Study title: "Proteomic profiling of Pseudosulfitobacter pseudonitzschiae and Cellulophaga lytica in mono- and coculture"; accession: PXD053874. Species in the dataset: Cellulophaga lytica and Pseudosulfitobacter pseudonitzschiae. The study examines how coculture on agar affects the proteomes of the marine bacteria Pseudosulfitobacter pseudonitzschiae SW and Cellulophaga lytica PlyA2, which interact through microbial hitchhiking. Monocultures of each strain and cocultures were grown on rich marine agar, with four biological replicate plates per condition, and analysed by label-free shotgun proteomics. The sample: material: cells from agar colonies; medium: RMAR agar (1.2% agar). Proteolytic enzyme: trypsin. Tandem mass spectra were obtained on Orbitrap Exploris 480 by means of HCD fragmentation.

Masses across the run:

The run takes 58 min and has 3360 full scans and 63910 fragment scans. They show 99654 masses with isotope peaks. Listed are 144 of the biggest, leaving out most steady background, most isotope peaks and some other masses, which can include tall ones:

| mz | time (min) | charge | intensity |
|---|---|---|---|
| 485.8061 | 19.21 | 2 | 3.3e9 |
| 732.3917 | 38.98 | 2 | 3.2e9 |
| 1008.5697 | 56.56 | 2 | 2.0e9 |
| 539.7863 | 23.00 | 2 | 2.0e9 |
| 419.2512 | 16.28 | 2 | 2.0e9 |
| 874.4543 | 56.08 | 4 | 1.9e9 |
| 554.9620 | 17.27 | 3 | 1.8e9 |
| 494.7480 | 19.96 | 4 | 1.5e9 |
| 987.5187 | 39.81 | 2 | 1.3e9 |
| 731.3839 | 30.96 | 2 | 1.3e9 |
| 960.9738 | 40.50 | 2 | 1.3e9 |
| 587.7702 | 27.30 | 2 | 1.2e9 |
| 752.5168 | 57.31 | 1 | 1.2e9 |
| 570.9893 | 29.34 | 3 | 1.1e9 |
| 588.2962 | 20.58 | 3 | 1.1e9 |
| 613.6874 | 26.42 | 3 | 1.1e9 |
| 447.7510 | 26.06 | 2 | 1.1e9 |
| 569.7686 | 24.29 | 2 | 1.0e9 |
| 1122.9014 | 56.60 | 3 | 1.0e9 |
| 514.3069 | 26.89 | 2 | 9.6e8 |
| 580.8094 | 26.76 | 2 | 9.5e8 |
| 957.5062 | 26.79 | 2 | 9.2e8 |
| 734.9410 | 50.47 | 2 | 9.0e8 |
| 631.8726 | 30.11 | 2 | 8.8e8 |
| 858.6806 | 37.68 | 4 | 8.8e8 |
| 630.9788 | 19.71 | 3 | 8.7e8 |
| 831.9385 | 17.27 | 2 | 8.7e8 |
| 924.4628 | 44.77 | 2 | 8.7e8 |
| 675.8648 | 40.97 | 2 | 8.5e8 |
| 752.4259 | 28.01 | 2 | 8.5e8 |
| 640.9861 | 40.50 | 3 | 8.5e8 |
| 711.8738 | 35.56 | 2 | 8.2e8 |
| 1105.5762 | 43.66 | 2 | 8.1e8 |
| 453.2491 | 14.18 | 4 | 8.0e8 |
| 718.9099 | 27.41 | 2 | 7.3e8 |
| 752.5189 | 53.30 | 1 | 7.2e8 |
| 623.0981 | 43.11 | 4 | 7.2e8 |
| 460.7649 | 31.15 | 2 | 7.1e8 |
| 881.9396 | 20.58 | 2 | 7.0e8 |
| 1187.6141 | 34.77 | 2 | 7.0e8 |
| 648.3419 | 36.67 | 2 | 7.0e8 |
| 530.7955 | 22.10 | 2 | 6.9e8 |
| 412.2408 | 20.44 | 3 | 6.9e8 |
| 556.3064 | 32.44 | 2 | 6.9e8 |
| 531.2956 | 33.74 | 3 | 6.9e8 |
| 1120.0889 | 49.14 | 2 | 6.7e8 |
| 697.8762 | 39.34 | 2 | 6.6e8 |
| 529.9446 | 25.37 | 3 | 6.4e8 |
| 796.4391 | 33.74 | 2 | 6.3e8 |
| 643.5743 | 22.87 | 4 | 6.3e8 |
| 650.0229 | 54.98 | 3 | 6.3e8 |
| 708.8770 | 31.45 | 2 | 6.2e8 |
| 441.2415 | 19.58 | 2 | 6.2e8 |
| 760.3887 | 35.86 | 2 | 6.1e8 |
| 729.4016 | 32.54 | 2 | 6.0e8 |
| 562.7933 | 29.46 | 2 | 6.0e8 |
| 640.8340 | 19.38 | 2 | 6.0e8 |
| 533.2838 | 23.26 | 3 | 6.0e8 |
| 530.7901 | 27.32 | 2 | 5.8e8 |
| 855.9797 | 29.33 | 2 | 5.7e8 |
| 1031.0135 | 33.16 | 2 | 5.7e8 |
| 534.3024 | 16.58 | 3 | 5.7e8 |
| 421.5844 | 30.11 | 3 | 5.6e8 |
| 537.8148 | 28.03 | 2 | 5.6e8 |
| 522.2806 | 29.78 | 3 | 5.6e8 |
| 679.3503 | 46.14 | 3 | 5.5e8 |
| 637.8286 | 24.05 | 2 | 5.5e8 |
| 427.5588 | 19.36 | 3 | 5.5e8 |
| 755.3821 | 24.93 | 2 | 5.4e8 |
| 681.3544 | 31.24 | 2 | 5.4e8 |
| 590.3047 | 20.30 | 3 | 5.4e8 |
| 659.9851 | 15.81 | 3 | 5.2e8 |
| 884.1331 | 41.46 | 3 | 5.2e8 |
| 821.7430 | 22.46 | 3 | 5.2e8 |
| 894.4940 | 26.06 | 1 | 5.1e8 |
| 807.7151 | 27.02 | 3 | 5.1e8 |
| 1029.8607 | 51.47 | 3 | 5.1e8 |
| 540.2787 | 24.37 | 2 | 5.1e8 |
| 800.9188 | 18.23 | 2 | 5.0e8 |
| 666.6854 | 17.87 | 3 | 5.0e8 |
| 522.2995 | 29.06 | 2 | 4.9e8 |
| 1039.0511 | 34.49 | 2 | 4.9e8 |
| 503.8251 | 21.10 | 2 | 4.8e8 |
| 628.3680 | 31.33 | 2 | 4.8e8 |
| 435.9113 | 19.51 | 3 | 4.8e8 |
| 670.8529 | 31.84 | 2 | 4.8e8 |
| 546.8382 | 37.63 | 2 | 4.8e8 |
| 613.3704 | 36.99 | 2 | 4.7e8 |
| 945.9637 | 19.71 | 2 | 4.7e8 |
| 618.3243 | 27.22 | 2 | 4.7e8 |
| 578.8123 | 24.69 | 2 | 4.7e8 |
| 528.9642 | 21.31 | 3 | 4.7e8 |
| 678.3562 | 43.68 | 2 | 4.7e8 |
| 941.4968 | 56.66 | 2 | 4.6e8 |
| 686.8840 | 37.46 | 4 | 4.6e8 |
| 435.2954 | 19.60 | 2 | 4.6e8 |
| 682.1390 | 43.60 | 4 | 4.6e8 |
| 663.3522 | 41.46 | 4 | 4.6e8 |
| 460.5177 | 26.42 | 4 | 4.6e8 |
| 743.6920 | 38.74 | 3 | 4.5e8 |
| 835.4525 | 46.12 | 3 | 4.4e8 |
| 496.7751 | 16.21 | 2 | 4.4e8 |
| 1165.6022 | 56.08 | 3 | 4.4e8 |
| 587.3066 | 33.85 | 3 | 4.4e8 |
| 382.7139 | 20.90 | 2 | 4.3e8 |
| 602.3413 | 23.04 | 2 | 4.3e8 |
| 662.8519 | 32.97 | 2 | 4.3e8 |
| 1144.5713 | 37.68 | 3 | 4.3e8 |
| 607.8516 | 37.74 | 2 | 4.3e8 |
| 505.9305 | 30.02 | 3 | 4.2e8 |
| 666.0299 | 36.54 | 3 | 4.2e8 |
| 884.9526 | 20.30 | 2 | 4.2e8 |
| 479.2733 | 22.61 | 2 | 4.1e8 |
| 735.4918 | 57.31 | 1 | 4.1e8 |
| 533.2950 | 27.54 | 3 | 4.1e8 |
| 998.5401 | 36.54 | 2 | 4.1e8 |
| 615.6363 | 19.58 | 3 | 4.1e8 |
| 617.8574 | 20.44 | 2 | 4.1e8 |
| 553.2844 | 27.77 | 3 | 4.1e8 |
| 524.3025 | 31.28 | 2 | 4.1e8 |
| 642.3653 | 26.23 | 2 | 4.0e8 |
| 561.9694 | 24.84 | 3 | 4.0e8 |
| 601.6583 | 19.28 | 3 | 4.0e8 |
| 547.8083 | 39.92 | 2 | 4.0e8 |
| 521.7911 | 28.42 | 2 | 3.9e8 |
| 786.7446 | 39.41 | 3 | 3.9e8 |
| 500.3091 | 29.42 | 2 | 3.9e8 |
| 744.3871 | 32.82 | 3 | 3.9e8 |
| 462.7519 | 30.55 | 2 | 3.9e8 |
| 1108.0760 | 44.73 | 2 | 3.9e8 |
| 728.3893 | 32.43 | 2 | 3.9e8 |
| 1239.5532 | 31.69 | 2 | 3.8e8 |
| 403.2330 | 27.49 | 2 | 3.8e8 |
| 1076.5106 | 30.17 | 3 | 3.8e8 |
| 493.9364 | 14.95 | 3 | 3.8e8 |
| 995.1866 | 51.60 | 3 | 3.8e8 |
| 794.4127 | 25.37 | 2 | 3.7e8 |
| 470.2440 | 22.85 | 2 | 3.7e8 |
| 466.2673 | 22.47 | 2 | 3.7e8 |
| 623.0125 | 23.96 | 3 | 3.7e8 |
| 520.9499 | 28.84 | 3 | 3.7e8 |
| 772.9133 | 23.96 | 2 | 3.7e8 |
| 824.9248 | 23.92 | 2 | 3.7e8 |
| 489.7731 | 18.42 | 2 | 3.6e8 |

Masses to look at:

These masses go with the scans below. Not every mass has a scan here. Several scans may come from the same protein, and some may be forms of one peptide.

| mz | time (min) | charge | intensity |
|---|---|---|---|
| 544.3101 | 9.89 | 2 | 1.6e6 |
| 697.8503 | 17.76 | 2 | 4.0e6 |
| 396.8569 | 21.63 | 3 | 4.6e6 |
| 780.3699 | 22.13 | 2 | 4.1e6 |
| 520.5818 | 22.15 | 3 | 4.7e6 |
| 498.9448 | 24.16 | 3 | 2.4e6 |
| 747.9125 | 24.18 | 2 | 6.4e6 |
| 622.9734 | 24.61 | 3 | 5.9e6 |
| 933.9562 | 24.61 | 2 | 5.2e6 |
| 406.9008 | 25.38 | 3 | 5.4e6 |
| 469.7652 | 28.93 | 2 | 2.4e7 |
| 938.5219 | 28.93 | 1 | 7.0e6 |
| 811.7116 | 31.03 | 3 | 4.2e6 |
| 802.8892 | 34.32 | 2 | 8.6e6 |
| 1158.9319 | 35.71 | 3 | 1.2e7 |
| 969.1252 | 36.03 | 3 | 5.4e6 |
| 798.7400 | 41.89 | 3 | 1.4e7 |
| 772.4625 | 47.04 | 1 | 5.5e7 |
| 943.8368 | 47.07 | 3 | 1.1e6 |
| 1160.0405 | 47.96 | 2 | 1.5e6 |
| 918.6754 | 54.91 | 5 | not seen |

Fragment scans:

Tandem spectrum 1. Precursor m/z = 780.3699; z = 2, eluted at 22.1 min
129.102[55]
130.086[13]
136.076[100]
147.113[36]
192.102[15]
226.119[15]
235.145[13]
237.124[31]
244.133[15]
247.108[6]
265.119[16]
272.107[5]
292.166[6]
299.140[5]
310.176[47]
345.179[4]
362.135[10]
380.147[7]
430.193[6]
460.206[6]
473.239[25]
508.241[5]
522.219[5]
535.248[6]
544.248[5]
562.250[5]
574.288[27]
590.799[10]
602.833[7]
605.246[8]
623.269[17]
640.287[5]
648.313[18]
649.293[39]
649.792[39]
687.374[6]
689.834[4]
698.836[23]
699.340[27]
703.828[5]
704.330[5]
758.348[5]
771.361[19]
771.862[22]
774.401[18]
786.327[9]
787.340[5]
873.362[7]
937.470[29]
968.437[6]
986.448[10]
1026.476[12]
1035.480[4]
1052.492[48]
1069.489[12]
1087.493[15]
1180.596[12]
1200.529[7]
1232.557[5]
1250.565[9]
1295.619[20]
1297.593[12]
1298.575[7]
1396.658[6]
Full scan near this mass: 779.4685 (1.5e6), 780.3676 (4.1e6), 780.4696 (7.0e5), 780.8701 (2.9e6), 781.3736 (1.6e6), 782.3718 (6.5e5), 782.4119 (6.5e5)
Matched peaks:
ion	m/z
y1	147.11
y2	310.18
y3	473.24
y4	574.29
y5	687.37
y6	774.40
y7	937.47
y8	1052.49
y9	1180.60
y9++	590.80
y10	1295.62
y10++	648.31
y11	1396.66
y11++	698.84
b2	265.12
b3	380.15
b4	508.24
b5	623.27
b6	786.33
b7	873.36
b8	986.45
b9	1087.49
b9++	544.25
b10	1250.57
y1-H2O	129.10
y1-NH3	130.09
y2-H2O	292.17
y8-NH3	1035.48
y11-H2O++	689.83
b2-H2O	247.11
b3-H2O	362.14
b8-H2O	968.44
b9-H2O	1069.49
b9-H2O++	535.25
b10-H2O	1232.56
a2	237.12
precursor-H2O++	771.36
precursor-NH3++	771.86
int TDK	345.18
int TDKD	460.21
int DKDY	522.22
Imm-Y	136.08
y11++ M+1	699.34
What it could be: {"YTDKDYSITYYK": "very high, 99%"}
Protein: Uncharacterized protein (Celly_2681, F0RAD5)

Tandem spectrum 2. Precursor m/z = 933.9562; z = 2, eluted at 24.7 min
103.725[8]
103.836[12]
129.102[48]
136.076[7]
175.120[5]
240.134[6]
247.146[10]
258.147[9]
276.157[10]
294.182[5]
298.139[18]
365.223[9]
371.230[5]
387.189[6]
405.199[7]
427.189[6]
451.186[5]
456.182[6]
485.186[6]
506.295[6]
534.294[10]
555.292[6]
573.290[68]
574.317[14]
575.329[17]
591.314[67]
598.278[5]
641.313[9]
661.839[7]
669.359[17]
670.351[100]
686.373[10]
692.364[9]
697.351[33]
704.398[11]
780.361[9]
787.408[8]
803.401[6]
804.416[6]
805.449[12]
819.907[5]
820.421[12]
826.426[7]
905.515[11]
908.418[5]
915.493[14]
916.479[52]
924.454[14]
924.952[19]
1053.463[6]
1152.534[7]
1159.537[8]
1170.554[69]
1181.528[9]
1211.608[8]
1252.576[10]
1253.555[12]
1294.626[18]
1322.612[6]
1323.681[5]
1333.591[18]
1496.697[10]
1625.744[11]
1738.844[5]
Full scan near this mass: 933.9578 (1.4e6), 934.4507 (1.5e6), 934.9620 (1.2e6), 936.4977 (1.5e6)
Matched peaks:
ion	m/z
y2	276.16
y3	405.20
y5	573.29
y6	686.37
y10	1170.55
y12	1496.70
y13	1625.74
b3	371.23
b4	534.29
b5	697.35
b9	1181.53
b10	1294.63
y1-H2O	129.10
y2-H2O	258.15
y3-H2O	387.19
y10-H2O	1152.53
a5	669.36
precursor-H2O++	924.95
int PAE	298.14
int PEEE	485.19
int PEEEI	598.28
Imm-Y	136.08
What it could be: {"KIEYYPEEEIPAEEK": "very high, 99%"}
Protein: Uncharacterized protein (Celly_2681, F0RAD5)

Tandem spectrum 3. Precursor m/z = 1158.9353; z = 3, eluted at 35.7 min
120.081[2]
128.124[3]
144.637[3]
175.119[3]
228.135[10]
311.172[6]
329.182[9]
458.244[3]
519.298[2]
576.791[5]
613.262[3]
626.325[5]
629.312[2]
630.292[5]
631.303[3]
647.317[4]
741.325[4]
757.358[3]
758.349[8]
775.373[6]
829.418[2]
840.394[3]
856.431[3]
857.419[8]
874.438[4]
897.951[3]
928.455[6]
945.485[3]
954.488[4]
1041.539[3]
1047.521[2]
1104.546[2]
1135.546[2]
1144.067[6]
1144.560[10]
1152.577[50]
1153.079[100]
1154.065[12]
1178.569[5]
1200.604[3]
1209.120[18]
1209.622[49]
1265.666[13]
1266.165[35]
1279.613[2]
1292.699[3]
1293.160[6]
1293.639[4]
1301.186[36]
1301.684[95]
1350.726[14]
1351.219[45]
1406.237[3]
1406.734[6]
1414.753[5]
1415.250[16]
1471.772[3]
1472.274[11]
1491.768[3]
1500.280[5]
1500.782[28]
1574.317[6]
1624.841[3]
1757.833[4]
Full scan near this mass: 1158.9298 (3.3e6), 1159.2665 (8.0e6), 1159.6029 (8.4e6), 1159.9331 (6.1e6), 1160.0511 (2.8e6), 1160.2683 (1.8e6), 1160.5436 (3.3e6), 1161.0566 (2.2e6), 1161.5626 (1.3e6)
Matched peaks:
ion	m/z
y1	175.12
y4	519.30
y9	1152.58
y9++	576.79
y10++	626.33
y21++	1209.12
y22++	1265.67
y23++	1301.19
y24++	1350.73
y25++	1414.75
y26++	1471.77
y27++	1500.28
b2	228.14
b3	329.18
b6	647.32
b7	775.37
b8	874.44
b9	945.49
y9-NH3	1135.55
y20-NH3++	1144.07
y21-NH3++	1200.60
y25-NH3++	1406.24
y27-NH3++	1491.77
b3-H2O	311.17
b4-H2O	458.24
b6-H2O	629.31
b6-NH3	630.29
b7-H2O	757.36
b7-NH3	758.35
b8-H2O	856.43
b8-NH3	857.42
b9-NH3	928.46
b10-NH3	1041.54
Imm-F	120.08
y20-NH3++ M+1	1144.56
y21++ M+1	1209.62
y22++ M+1	1266.17
y23++ M+1	1301.68
y25-NH3++ M+1	1406.73
y26++ M+1	1472.27
What it could be: {"LNTFGNQVAIIPNGELSNNNIVNYNIESTRR": "high, 90%"}
Protein: MscS Mechanosensitive ion channel (Celly_1896, F0RCM2)

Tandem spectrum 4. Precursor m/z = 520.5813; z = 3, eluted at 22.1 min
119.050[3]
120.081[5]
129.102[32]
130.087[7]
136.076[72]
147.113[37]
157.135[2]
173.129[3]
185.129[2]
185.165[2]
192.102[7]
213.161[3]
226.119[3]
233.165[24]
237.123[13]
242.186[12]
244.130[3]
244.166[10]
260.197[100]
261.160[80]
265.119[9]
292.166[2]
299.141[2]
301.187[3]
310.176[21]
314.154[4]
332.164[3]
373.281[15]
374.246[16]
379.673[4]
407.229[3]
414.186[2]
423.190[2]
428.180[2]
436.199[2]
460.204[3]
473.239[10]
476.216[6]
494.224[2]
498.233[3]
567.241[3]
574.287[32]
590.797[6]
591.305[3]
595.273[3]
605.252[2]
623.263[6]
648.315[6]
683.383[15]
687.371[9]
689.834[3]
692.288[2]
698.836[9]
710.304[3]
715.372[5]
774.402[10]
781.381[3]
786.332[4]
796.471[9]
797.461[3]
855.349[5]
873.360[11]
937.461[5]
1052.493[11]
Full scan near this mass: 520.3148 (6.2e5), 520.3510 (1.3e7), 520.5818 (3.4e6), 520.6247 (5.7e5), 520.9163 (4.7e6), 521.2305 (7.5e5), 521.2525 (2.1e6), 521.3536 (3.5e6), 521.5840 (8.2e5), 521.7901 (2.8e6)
The same neutral mass as scan 1, in a different charge state and at about the same time. Shared peaks include that scan's y4, y5, y6, y7, y8, y9++, y10++ and y11++.
Matched peaks:
ion	m/z
y1	147.11
y2	310.18
y3	473.24
y3++	237.12
y4	574.29
y5	687.37
y6	774.40
y7	937.46
y8	1052.49
y9++	590.80
y10++	648.32
y11++	698.84
b2	265.12
b5	623.26
b6	786.33
b7	873.36
y1-H2O	129.10
y1-NH3	130.09
y2-H2O	292.17
y11-H2O++	689.83
b5-H2O	605.25
b7-H2O	855.35
b7-H2O++	428.18
a5	595.27
int DK	244.13
int TDKD	460.20
int KDYS	494.22
Imm-Y	136.08
What it could be: {"YTDKDYSITYYK": "very high, 99%"}
Protein: Uncharacterized protein (Celly_2681, F0RAD5)

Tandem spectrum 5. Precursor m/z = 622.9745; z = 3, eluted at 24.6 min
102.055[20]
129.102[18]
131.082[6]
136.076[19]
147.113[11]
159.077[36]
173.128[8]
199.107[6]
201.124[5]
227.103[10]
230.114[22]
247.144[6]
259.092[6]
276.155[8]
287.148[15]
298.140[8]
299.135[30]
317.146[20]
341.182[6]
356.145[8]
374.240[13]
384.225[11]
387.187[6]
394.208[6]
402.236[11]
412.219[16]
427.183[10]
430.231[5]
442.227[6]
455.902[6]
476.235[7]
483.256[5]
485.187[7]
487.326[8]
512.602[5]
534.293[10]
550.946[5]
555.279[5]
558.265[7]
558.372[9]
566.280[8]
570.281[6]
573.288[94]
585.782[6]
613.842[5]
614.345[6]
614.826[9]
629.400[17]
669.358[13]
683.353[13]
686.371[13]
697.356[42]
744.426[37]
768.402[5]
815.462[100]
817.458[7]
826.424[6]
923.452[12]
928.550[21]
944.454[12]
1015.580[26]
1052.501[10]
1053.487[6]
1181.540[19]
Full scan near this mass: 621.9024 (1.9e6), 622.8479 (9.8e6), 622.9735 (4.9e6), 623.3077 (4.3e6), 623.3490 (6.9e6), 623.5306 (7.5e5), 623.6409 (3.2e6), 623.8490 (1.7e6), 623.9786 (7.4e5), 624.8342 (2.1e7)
Same neutral mass as scan 2, at another charge and at about the same time. The peaks in common include scan 2's b4, b5, b9, y2, y5 and y6.
Matched peaks:
ion	m/z
y1	147.11
y2	276.16
y4	476.24
y5	573.29
y5++	287.15
y6	686.37
y8	944.45
y10++	585.78
b4	534.29
b5	697.36
b7	923.45
b8	1052.50
b9	1181.54
y1-H2O	129.10
y3-H2O	387.19
y5-H2O	555.28
a5	669.36
int PAE	298.14
int PEE	356.15
int PAEE	427.18
int PEEE	485.19
Imm-E	102.06
Imm-Y	136.08
What it could be: {"KIEYYPEEEIPAEEK": "very high, 99%"}
Protein: Uncharacterized protein (Celly_2681, F0RAD5)
Likely interfering peptide: TGASIADAAIQVK (2+), giving b2 159.08, b3 230.11, b4 317.15, y3 374.24, b5 430.23, y4 487.33, y6 629.40, y7 744.43, y8 815.46, y9 928.55, y10 1015.58

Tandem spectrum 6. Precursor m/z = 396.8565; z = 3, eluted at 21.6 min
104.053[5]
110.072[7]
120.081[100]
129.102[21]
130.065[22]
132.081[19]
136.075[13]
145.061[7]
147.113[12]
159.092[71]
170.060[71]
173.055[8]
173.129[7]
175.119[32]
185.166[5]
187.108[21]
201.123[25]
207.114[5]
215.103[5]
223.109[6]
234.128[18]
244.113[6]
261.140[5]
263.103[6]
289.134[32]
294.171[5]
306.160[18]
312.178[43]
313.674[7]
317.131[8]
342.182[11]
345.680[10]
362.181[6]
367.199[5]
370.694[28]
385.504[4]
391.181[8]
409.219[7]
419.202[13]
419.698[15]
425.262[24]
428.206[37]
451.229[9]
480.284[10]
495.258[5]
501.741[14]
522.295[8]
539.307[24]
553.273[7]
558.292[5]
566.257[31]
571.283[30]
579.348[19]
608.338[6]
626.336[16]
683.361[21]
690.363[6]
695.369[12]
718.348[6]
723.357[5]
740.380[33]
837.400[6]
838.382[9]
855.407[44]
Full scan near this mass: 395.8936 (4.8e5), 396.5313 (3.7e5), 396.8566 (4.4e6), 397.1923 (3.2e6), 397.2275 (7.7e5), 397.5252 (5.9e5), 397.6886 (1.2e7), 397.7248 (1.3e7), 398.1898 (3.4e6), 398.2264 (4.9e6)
Matched peaks: none made
What it could be: not identified

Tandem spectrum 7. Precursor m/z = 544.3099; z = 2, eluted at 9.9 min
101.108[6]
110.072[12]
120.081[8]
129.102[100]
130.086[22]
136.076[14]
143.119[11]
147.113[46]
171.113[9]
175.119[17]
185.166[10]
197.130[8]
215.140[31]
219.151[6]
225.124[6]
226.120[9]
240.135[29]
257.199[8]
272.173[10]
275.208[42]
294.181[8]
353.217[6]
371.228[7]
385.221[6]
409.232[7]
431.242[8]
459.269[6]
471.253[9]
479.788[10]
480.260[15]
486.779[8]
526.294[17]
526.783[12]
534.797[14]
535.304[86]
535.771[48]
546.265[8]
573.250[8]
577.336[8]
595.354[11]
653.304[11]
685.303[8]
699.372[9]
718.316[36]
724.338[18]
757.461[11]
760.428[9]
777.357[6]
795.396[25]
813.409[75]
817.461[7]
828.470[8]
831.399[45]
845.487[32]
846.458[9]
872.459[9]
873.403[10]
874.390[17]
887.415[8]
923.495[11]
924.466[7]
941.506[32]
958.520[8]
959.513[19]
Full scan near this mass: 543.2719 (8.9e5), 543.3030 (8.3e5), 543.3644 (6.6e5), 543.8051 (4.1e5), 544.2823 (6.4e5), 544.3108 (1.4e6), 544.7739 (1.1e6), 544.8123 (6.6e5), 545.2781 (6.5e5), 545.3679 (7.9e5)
Matched peaks: none made
What it could be: unassigned

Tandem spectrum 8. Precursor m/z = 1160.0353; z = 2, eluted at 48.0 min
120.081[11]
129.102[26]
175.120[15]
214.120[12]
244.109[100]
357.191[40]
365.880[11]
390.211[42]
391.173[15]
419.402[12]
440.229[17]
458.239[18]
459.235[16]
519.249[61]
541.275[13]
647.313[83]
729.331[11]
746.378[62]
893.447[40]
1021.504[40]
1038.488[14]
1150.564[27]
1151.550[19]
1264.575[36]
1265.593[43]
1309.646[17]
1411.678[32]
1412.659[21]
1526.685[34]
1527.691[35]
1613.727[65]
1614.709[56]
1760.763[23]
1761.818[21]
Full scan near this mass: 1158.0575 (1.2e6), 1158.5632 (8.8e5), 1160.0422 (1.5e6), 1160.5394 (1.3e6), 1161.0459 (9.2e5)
Matched peaks: none made
What it could be: unassigned

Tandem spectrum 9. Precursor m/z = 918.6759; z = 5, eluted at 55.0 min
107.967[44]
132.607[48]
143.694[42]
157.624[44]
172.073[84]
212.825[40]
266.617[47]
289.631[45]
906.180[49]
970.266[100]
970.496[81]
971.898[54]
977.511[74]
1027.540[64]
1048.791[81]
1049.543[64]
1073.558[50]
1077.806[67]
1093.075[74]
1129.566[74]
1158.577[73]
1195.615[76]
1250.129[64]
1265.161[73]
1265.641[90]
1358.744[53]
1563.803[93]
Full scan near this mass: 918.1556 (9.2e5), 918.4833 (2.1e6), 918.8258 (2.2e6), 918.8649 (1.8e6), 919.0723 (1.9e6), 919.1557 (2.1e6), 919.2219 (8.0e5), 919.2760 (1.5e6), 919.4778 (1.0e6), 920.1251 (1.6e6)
Matched peaks: none made
What it could be: not identified

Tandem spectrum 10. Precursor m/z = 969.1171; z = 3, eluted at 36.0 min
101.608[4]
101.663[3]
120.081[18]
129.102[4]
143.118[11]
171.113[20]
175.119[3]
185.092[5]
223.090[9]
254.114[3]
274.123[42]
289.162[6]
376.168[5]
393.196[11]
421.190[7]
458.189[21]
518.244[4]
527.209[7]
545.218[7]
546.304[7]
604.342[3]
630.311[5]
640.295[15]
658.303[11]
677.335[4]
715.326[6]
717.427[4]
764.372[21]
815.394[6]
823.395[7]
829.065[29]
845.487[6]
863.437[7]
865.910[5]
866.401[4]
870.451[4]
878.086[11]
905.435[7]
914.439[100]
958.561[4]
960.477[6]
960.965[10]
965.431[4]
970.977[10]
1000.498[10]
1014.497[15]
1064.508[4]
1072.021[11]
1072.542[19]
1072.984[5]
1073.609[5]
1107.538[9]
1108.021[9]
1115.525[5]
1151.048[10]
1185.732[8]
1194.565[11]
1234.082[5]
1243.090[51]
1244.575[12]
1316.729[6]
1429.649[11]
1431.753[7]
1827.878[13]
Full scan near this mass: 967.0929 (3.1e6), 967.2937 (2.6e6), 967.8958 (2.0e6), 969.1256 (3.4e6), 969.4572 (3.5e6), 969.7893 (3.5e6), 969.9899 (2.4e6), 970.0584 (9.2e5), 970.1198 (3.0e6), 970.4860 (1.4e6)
Matched peaks: none made
What it could be: no peptide assigned

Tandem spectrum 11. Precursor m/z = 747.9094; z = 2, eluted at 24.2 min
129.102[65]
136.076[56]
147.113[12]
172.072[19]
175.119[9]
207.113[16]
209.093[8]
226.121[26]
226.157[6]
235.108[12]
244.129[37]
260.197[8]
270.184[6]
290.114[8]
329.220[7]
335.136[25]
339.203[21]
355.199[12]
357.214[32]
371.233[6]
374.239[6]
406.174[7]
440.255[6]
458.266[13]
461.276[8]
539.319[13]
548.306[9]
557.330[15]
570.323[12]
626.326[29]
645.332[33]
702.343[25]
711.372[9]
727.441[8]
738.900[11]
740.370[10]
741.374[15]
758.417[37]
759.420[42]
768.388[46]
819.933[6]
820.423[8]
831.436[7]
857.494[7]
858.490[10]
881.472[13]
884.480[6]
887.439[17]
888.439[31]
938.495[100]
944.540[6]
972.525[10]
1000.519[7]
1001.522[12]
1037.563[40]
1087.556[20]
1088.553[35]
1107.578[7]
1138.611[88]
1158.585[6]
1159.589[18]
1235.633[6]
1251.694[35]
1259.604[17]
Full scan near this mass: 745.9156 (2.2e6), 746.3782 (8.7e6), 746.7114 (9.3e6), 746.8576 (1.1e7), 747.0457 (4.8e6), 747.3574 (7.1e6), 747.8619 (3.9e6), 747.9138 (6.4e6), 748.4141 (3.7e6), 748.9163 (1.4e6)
Matched peaks:
ion	m/z
y1	147.11
y2	260.20
y3	374.24
y4	461.28
y5	548.31
y6	711.37
y7	768.39
y8	881.47
y9	938.50
y10	1037.56
y11	1138.61
y12	1251.69
b2	244.13
b3	357.21
b4	458.27
b5	557.33
b7	727.44
b12	1235.63
y1-H2O	129.10
b2-H2O	226.12
b3-H2O	339.20
b4-H2O	440.26
b5-H2O	539.32
a3	329.22
precursor-H2O++	738.90
int VGI	270.18
Imm-Y	136.08
What it could be: {"DKITVGIGYSSNIK": "high, 90%"}
Protein: MscS Mechanosensitive ion channel (Celly_1896, F0RCM2)
Likely interfering peptide: GNYASIFNPGHTSK (2+), giving b2 172.07, b3 335.14, b4 406.17, y6 626.33, y7 740.37, y8 887.44, y9 1000.52, y10 1087.56, y11 1158.59

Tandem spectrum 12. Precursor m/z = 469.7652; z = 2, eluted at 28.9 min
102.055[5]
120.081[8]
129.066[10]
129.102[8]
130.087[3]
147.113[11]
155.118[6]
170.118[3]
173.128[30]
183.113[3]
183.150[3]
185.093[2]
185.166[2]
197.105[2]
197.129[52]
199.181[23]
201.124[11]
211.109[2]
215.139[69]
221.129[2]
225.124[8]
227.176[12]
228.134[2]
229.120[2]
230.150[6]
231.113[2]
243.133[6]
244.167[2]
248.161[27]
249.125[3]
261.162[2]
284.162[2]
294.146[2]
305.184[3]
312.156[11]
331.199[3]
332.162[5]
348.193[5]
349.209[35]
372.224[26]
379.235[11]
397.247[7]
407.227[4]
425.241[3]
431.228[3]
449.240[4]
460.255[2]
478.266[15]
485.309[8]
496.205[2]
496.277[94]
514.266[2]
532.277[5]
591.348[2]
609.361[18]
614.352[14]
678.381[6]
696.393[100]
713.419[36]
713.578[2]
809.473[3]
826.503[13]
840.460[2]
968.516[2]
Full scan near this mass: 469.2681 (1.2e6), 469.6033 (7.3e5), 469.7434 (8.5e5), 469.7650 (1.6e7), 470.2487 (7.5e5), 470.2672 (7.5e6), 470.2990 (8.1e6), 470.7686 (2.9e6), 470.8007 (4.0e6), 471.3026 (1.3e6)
Matched peaks:
ion	m/z
y1	147.11
y2	248.16
y3	349.21
y4	496.28
y5	609.36
y5++	305.18
y6	696.39
y7	809.47
b2	243.13
y1-H2O	129.10
y1-NH3	130.09
y2-H2O	230.15
y3-H2O	331.20
y4-H2O	478.27
y5-H2O	591.35
y6-H2O	678.38
b2-H2O	225.12
b3-H2O	312.16
b4-H2O	425.24
a1	102.06
a2	215.14
int IS-CO	173.13
int IS-H2O	183.11
int IS	201.12
int FT-CO	221.13
int FT-H2O	231.11
int FT	249.13
int IF	261.16
int SIF	348.19
int SIFT	449.24
Imm-F	120.08
What it could be: {"EISIFTTK": "very high, 99%"}
Protein: MscS Mechanosensitive ion channel (Celly_1896, F0RCM2)
Likely interfering peptide: ILVELPGAK (2+), giving b2 227.18, y4 372.22, y5 485.31, y6 614.35, y7 713.42, y8 826.50

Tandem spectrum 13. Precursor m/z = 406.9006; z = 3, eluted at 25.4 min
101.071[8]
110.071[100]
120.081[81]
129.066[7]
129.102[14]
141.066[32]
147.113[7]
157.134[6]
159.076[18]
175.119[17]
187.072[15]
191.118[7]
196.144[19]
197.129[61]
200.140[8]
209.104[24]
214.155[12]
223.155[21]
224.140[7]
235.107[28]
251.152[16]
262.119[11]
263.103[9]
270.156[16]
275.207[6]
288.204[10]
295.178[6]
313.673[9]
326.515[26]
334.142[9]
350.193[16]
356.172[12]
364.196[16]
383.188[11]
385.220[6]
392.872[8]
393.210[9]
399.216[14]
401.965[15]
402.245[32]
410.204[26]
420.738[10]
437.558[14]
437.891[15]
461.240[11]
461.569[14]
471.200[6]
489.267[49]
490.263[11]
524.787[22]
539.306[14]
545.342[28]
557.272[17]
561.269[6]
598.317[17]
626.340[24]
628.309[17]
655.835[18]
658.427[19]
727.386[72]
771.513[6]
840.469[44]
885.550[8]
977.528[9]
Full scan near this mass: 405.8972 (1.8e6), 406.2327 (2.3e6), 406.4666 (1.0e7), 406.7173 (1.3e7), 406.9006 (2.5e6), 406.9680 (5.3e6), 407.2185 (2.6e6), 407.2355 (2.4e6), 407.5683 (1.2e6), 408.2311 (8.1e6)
Matched peaks:
ion	m/z
y1	147.11
y2	275.21
y5	545.34
y6	658.43
y7	771.51
y8	885.55
b2	187.07
b3	334.14
b5	561.27
y1-H2O	129.10
a2	159.08
Imm-F	120.08
What it could be: {"ADFNLIGNVKK": "very high, 99%"}
Protein: Uncharacterized protein (Celly_2681, F0RAD5)
Likely interfering peptide: QLADFAHITSHNLR (4+), giving y1 175.12, y2 288.20, y3 402.25, y4 539.31, y5 626.34, y6 727.39, y7 840.47, y8 977.53

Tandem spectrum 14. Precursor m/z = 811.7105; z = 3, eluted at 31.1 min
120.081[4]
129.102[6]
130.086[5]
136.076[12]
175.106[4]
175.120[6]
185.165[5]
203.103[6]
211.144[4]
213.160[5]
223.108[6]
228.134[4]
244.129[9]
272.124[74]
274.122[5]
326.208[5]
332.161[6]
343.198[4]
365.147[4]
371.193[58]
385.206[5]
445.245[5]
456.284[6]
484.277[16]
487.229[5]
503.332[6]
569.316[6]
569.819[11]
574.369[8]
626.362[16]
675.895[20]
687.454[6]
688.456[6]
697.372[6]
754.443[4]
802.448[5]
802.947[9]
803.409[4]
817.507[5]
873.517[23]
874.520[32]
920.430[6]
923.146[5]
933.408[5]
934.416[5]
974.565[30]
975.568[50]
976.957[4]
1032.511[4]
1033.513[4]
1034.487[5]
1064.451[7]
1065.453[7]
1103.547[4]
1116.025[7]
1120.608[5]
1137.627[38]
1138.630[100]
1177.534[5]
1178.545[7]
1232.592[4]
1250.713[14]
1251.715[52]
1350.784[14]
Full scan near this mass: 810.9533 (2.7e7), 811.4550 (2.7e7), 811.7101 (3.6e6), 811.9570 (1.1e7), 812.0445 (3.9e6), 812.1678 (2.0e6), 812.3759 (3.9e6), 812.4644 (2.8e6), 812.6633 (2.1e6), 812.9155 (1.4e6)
Matched peaks:
ion	m/z
y9	1032.51
y15++	920.43
y16++	976.96
y17++	1034.49
y18++	1116.03
b2	203.10
y1-H2O	129.10
y1-NH3	130.09
a2	175.11
Imm-F	120.08
Imm-Y	136.08
y9 M+1	1033.51
What it could be: {"TTYDITYMHQFDGDKGNWIK": "high, 90%"}
Protein: Uncharacterized protein (Celly_2681, F0RAD5)
Likely interfering peptide: DGVVIYTGELASLKR (2+), giving y1 175.12, b3 272.12, b4 371.19, b5 484.28, y4 503.33, y5 574.37, y6 687.45, y8 873.52, y9 974.57, y10 1137.63, y11 1250.71

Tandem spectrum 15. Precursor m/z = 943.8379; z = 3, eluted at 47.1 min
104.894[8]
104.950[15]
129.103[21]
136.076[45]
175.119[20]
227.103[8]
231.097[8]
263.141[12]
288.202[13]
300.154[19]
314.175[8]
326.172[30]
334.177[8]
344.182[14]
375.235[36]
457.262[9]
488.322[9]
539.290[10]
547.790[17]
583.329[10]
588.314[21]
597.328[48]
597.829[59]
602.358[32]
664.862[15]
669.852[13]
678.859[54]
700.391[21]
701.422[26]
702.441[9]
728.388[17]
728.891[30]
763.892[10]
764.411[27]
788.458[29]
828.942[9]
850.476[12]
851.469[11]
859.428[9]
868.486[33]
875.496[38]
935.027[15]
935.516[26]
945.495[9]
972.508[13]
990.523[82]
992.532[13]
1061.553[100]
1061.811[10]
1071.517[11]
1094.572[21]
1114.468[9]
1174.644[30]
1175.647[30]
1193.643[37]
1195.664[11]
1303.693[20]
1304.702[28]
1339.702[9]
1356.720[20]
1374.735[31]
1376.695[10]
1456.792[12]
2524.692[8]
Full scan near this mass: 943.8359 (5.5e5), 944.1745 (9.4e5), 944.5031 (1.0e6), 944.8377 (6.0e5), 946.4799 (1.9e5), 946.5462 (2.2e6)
Matched peaks:
ion	m/z
y1	175.12
y2	288.20
y3	375.24
y4	488.32
y5	602.36
y6	701.42
y7	788.46
y8	875.50
y9	990.52
y10	1061.55
y11	1174.64
y12	1303.69
y13	1374.74
b2	231.10
b3	344.18
b4	457.26
b6	700.39
b8	868.49
b10	1094.57
b10++	547.79
b11	1193.64
b11++	597.33
b12	1356.72
b12++	678.86
b13++	728.39
y9-H2O	972.51
y14-NH3	1456.79
y14-NH3++	728.89
b3-H2O	326.17
b8-H2O	850.48
b11-H2O	1175.65
b11-H2O++	588.31
b12-NH3	1339.70
b12-H2O++	669.85
int PE	227.10
int VY	263.14
int VAE	300.15
int YVA	334.18
Imm-Y	136.08
b11++ M+1	597.83
y12 M+1	1304.70
What it could be: {"ETILKDPAPEVYVAELADSSVNLSLR": "very high, 99%"}
Protein: MscS Mechanosensitive ion channel (Celly_1896, F0RCM2)

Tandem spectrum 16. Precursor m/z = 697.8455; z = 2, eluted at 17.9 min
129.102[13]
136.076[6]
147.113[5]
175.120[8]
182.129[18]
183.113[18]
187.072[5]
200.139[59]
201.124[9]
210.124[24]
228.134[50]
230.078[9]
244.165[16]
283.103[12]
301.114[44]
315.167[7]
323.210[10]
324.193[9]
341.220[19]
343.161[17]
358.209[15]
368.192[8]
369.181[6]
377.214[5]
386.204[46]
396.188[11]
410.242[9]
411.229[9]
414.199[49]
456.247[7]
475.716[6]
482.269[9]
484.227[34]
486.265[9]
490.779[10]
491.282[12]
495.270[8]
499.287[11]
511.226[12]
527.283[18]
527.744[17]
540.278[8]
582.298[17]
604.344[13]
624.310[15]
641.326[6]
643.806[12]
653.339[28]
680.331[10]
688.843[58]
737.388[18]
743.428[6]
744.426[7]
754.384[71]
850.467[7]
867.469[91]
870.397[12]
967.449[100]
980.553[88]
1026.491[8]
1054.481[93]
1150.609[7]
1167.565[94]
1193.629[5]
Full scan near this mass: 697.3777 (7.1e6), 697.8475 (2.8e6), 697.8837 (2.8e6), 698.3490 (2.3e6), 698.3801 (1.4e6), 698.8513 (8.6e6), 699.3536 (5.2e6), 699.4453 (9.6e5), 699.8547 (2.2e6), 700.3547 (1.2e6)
Matched peaks:
ion	m/z
y1	175.12
y3	377.21
y4	540.28
y5	641.33
y7	870.40
y8	967.45
y8++	484.23
y9	1054.48
y9++	527.74
y10	1167.57
b2	228.13
b3	341.22
y6-H2O++	369.18
y8-NH3++	475.72
b2-H2O	210.12
b3-H2O	323.21
b3-NH3	324.19
b4-H2O	410.24
a2	200.14
precursor-H2O++	688.84
int IS-H2O	183.11
int IS	201.12
int DN	230.08
Imm-Y	136.08
What it could be: {"QVISPDNTYTTR": "high, 90%"}
Protein: Uncharacterized protein (Celly_2681, F0RAD5)

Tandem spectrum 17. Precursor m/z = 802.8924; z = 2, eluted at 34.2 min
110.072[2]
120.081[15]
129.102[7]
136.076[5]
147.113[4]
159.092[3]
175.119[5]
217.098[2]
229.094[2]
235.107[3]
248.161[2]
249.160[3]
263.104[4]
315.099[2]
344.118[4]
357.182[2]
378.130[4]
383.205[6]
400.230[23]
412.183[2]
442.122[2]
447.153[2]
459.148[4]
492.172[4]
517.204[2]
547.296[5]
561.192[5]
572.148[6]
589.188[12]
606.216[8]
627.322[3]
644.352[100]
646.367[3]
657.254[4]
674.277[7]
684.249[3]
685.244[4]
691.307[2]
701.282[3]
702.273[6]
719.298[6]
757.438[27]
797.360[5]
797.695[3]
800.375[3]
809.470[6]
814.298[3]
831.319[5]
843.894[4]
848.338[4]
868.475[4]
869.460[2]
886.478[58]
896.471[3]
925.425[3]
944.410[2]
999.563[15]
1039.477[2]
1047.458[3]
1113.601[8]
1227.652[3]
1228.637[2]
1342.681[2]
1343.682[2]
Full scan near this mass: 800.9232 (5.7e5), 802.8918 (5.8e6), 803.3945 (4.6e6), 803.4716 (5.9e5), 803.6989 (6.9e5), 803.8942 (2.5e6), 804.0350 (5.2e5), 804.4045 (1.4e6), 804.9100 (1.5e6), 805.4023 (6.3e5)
Matched peaks:
ion	m/z
y1	175.12
y3	400.23
y4	547.30
y5	644.35
y6	757.44
y7	886.48
y8	999.56
y9	1113.60
y10	1227.65
y11	1342.68
b2	263.10
b3	378.13
b4	492.17
b5	606.22
b6	719.30
b7	848.34
y3-NH3	383.21
y5-NH3	627.32
y7-H2O	868.48
y7-NH3	869.46
b5-NH3	589.19
b6-H2O	701.28
b6-NH3	702.27
b7-NH3	831.32
b8-NH3	944.41
a2	235.11
a6	691.31
int NN	229.09
int DNN	344.12
int DDNN	459.15
Imm-F	120.08
y11 M+1	1343.68
What it could be: {"FDDNNIEIPFPQR": "very high, 99%"}
Protein: MscS Mechanosensitive ion channel (Celly_1896, F0RCM2)

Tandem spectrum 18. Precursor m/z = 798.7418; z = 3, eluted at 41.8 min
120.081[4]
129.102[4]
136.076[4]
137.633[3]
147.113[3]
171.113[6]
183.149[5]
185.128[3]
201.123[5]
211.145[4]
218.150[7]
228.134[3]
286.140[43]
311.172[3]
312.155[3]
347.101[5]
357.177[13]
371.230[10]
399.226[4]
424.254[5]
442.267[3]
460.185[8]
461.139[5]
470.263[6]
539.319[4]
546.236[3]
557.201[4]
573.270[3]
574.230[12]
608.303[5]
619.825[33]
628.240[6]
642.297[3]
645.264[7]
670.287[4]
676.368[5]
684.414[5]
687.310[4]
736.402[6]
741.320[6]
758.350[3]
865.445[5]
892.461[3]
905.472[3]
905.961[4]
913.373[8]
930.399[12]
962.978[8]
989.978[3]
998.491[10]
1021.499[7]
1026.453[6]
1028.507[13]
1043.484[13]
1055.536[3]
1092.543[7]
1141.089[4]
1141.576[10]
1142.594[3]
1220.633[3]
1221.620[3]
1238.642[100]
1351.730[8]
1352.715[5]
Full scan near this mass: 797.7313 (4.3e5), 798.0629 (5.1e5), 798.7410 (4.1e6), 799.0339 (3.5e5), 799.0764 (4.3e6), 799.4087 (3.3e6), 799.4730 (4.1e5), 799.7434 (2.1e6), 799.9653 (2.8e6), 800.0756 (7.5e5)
Matched peaks: none made
What it could be: no peptide assigned

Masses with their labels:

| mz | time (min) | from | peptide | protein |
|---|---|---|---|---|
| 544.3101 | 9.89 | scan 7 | unassigned | - |
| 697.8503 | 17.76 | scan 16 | QVISPDNTYTTR | Uncharacterized protein (F0RAD5) |
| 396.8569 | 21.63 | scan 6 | unassigned | - |
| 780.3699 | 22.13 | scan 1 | YTDKDYSITYYK | Uncharacterized protein (F0RAD5) |
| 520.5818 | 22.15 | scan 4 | YTDKDYSITYYK | Uncharacterized protein (F0RAD5) |
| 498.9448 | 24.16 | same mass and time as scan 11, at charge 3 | DKITVGIGYSSNIK | MscS Mechanosensitive ion channel (F0RCM2) |
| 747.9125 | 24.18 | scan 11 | DKITVGIGYSSNIK | MscS Mechanosensitive ion channel (F0RCM2) |
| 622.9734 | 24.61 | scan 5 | KIEYYPEEEIPAEEK | Uncharacterized protein (F0RAD5) |
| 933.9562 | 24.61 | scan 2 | KIEYYPEEEIPAEEK | Uncharacterized protein (F0RAD5) |
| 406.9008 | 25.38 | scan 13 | ADFNLIGNVKK | Uncharacterized protein (F0RAD5) |
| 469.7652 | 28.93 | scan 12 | EISIFTTK | MscS Mechanosensitive ion channel (F0RCM2) |
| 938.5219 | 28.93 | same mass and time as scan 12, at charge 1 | EISIFTTK | MscS Mechanosensitive ion channel (F0RCM2) |
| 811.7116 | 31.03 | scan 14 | TTYDITYMHQFDGDKGNWIK | Uncharacterized protein (F0RAD5) |
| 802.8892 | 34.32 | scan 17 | FDDNNIEIPFPQR | MscS Mechanosensitive ion channel (F0RCM2) |
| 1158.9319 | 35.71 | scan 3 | LNTFGNQVAIIPNGELSNNNIVNYNIESTRR | MscS Mechanosensitive ion channel (F0RCM2) |
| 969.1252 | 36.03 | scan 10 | unassigned | - |
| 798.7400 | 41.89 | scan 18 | unassigned | - |
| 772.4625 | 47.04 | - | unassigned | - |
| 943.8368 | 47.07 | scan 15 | ETILKDPAPEVYVAELADSSVNLSLR | MscS Mechanosensitive ion channel (F0RCM2) |
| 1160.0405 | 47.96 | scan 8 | unassigned | - |
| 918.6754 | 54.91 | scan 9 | unassigned | - |

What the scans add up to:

- Scans 1, 2, 4, 5, 13, 14 and 16: 5 peptides of Uncharacterized protein (Celly_2681, F0RAD5). These scans cover residues 31-41, 68-79 and 264-310 of its 314 residues.
- Scans 3, 11, 12, 15 and 17: 5 peptides of MscS Mechanosensitive ion channel (Celly_1896, F0RCM2). These scans cover residues 141-193, 207-232 and 255-267 of its 273 residues.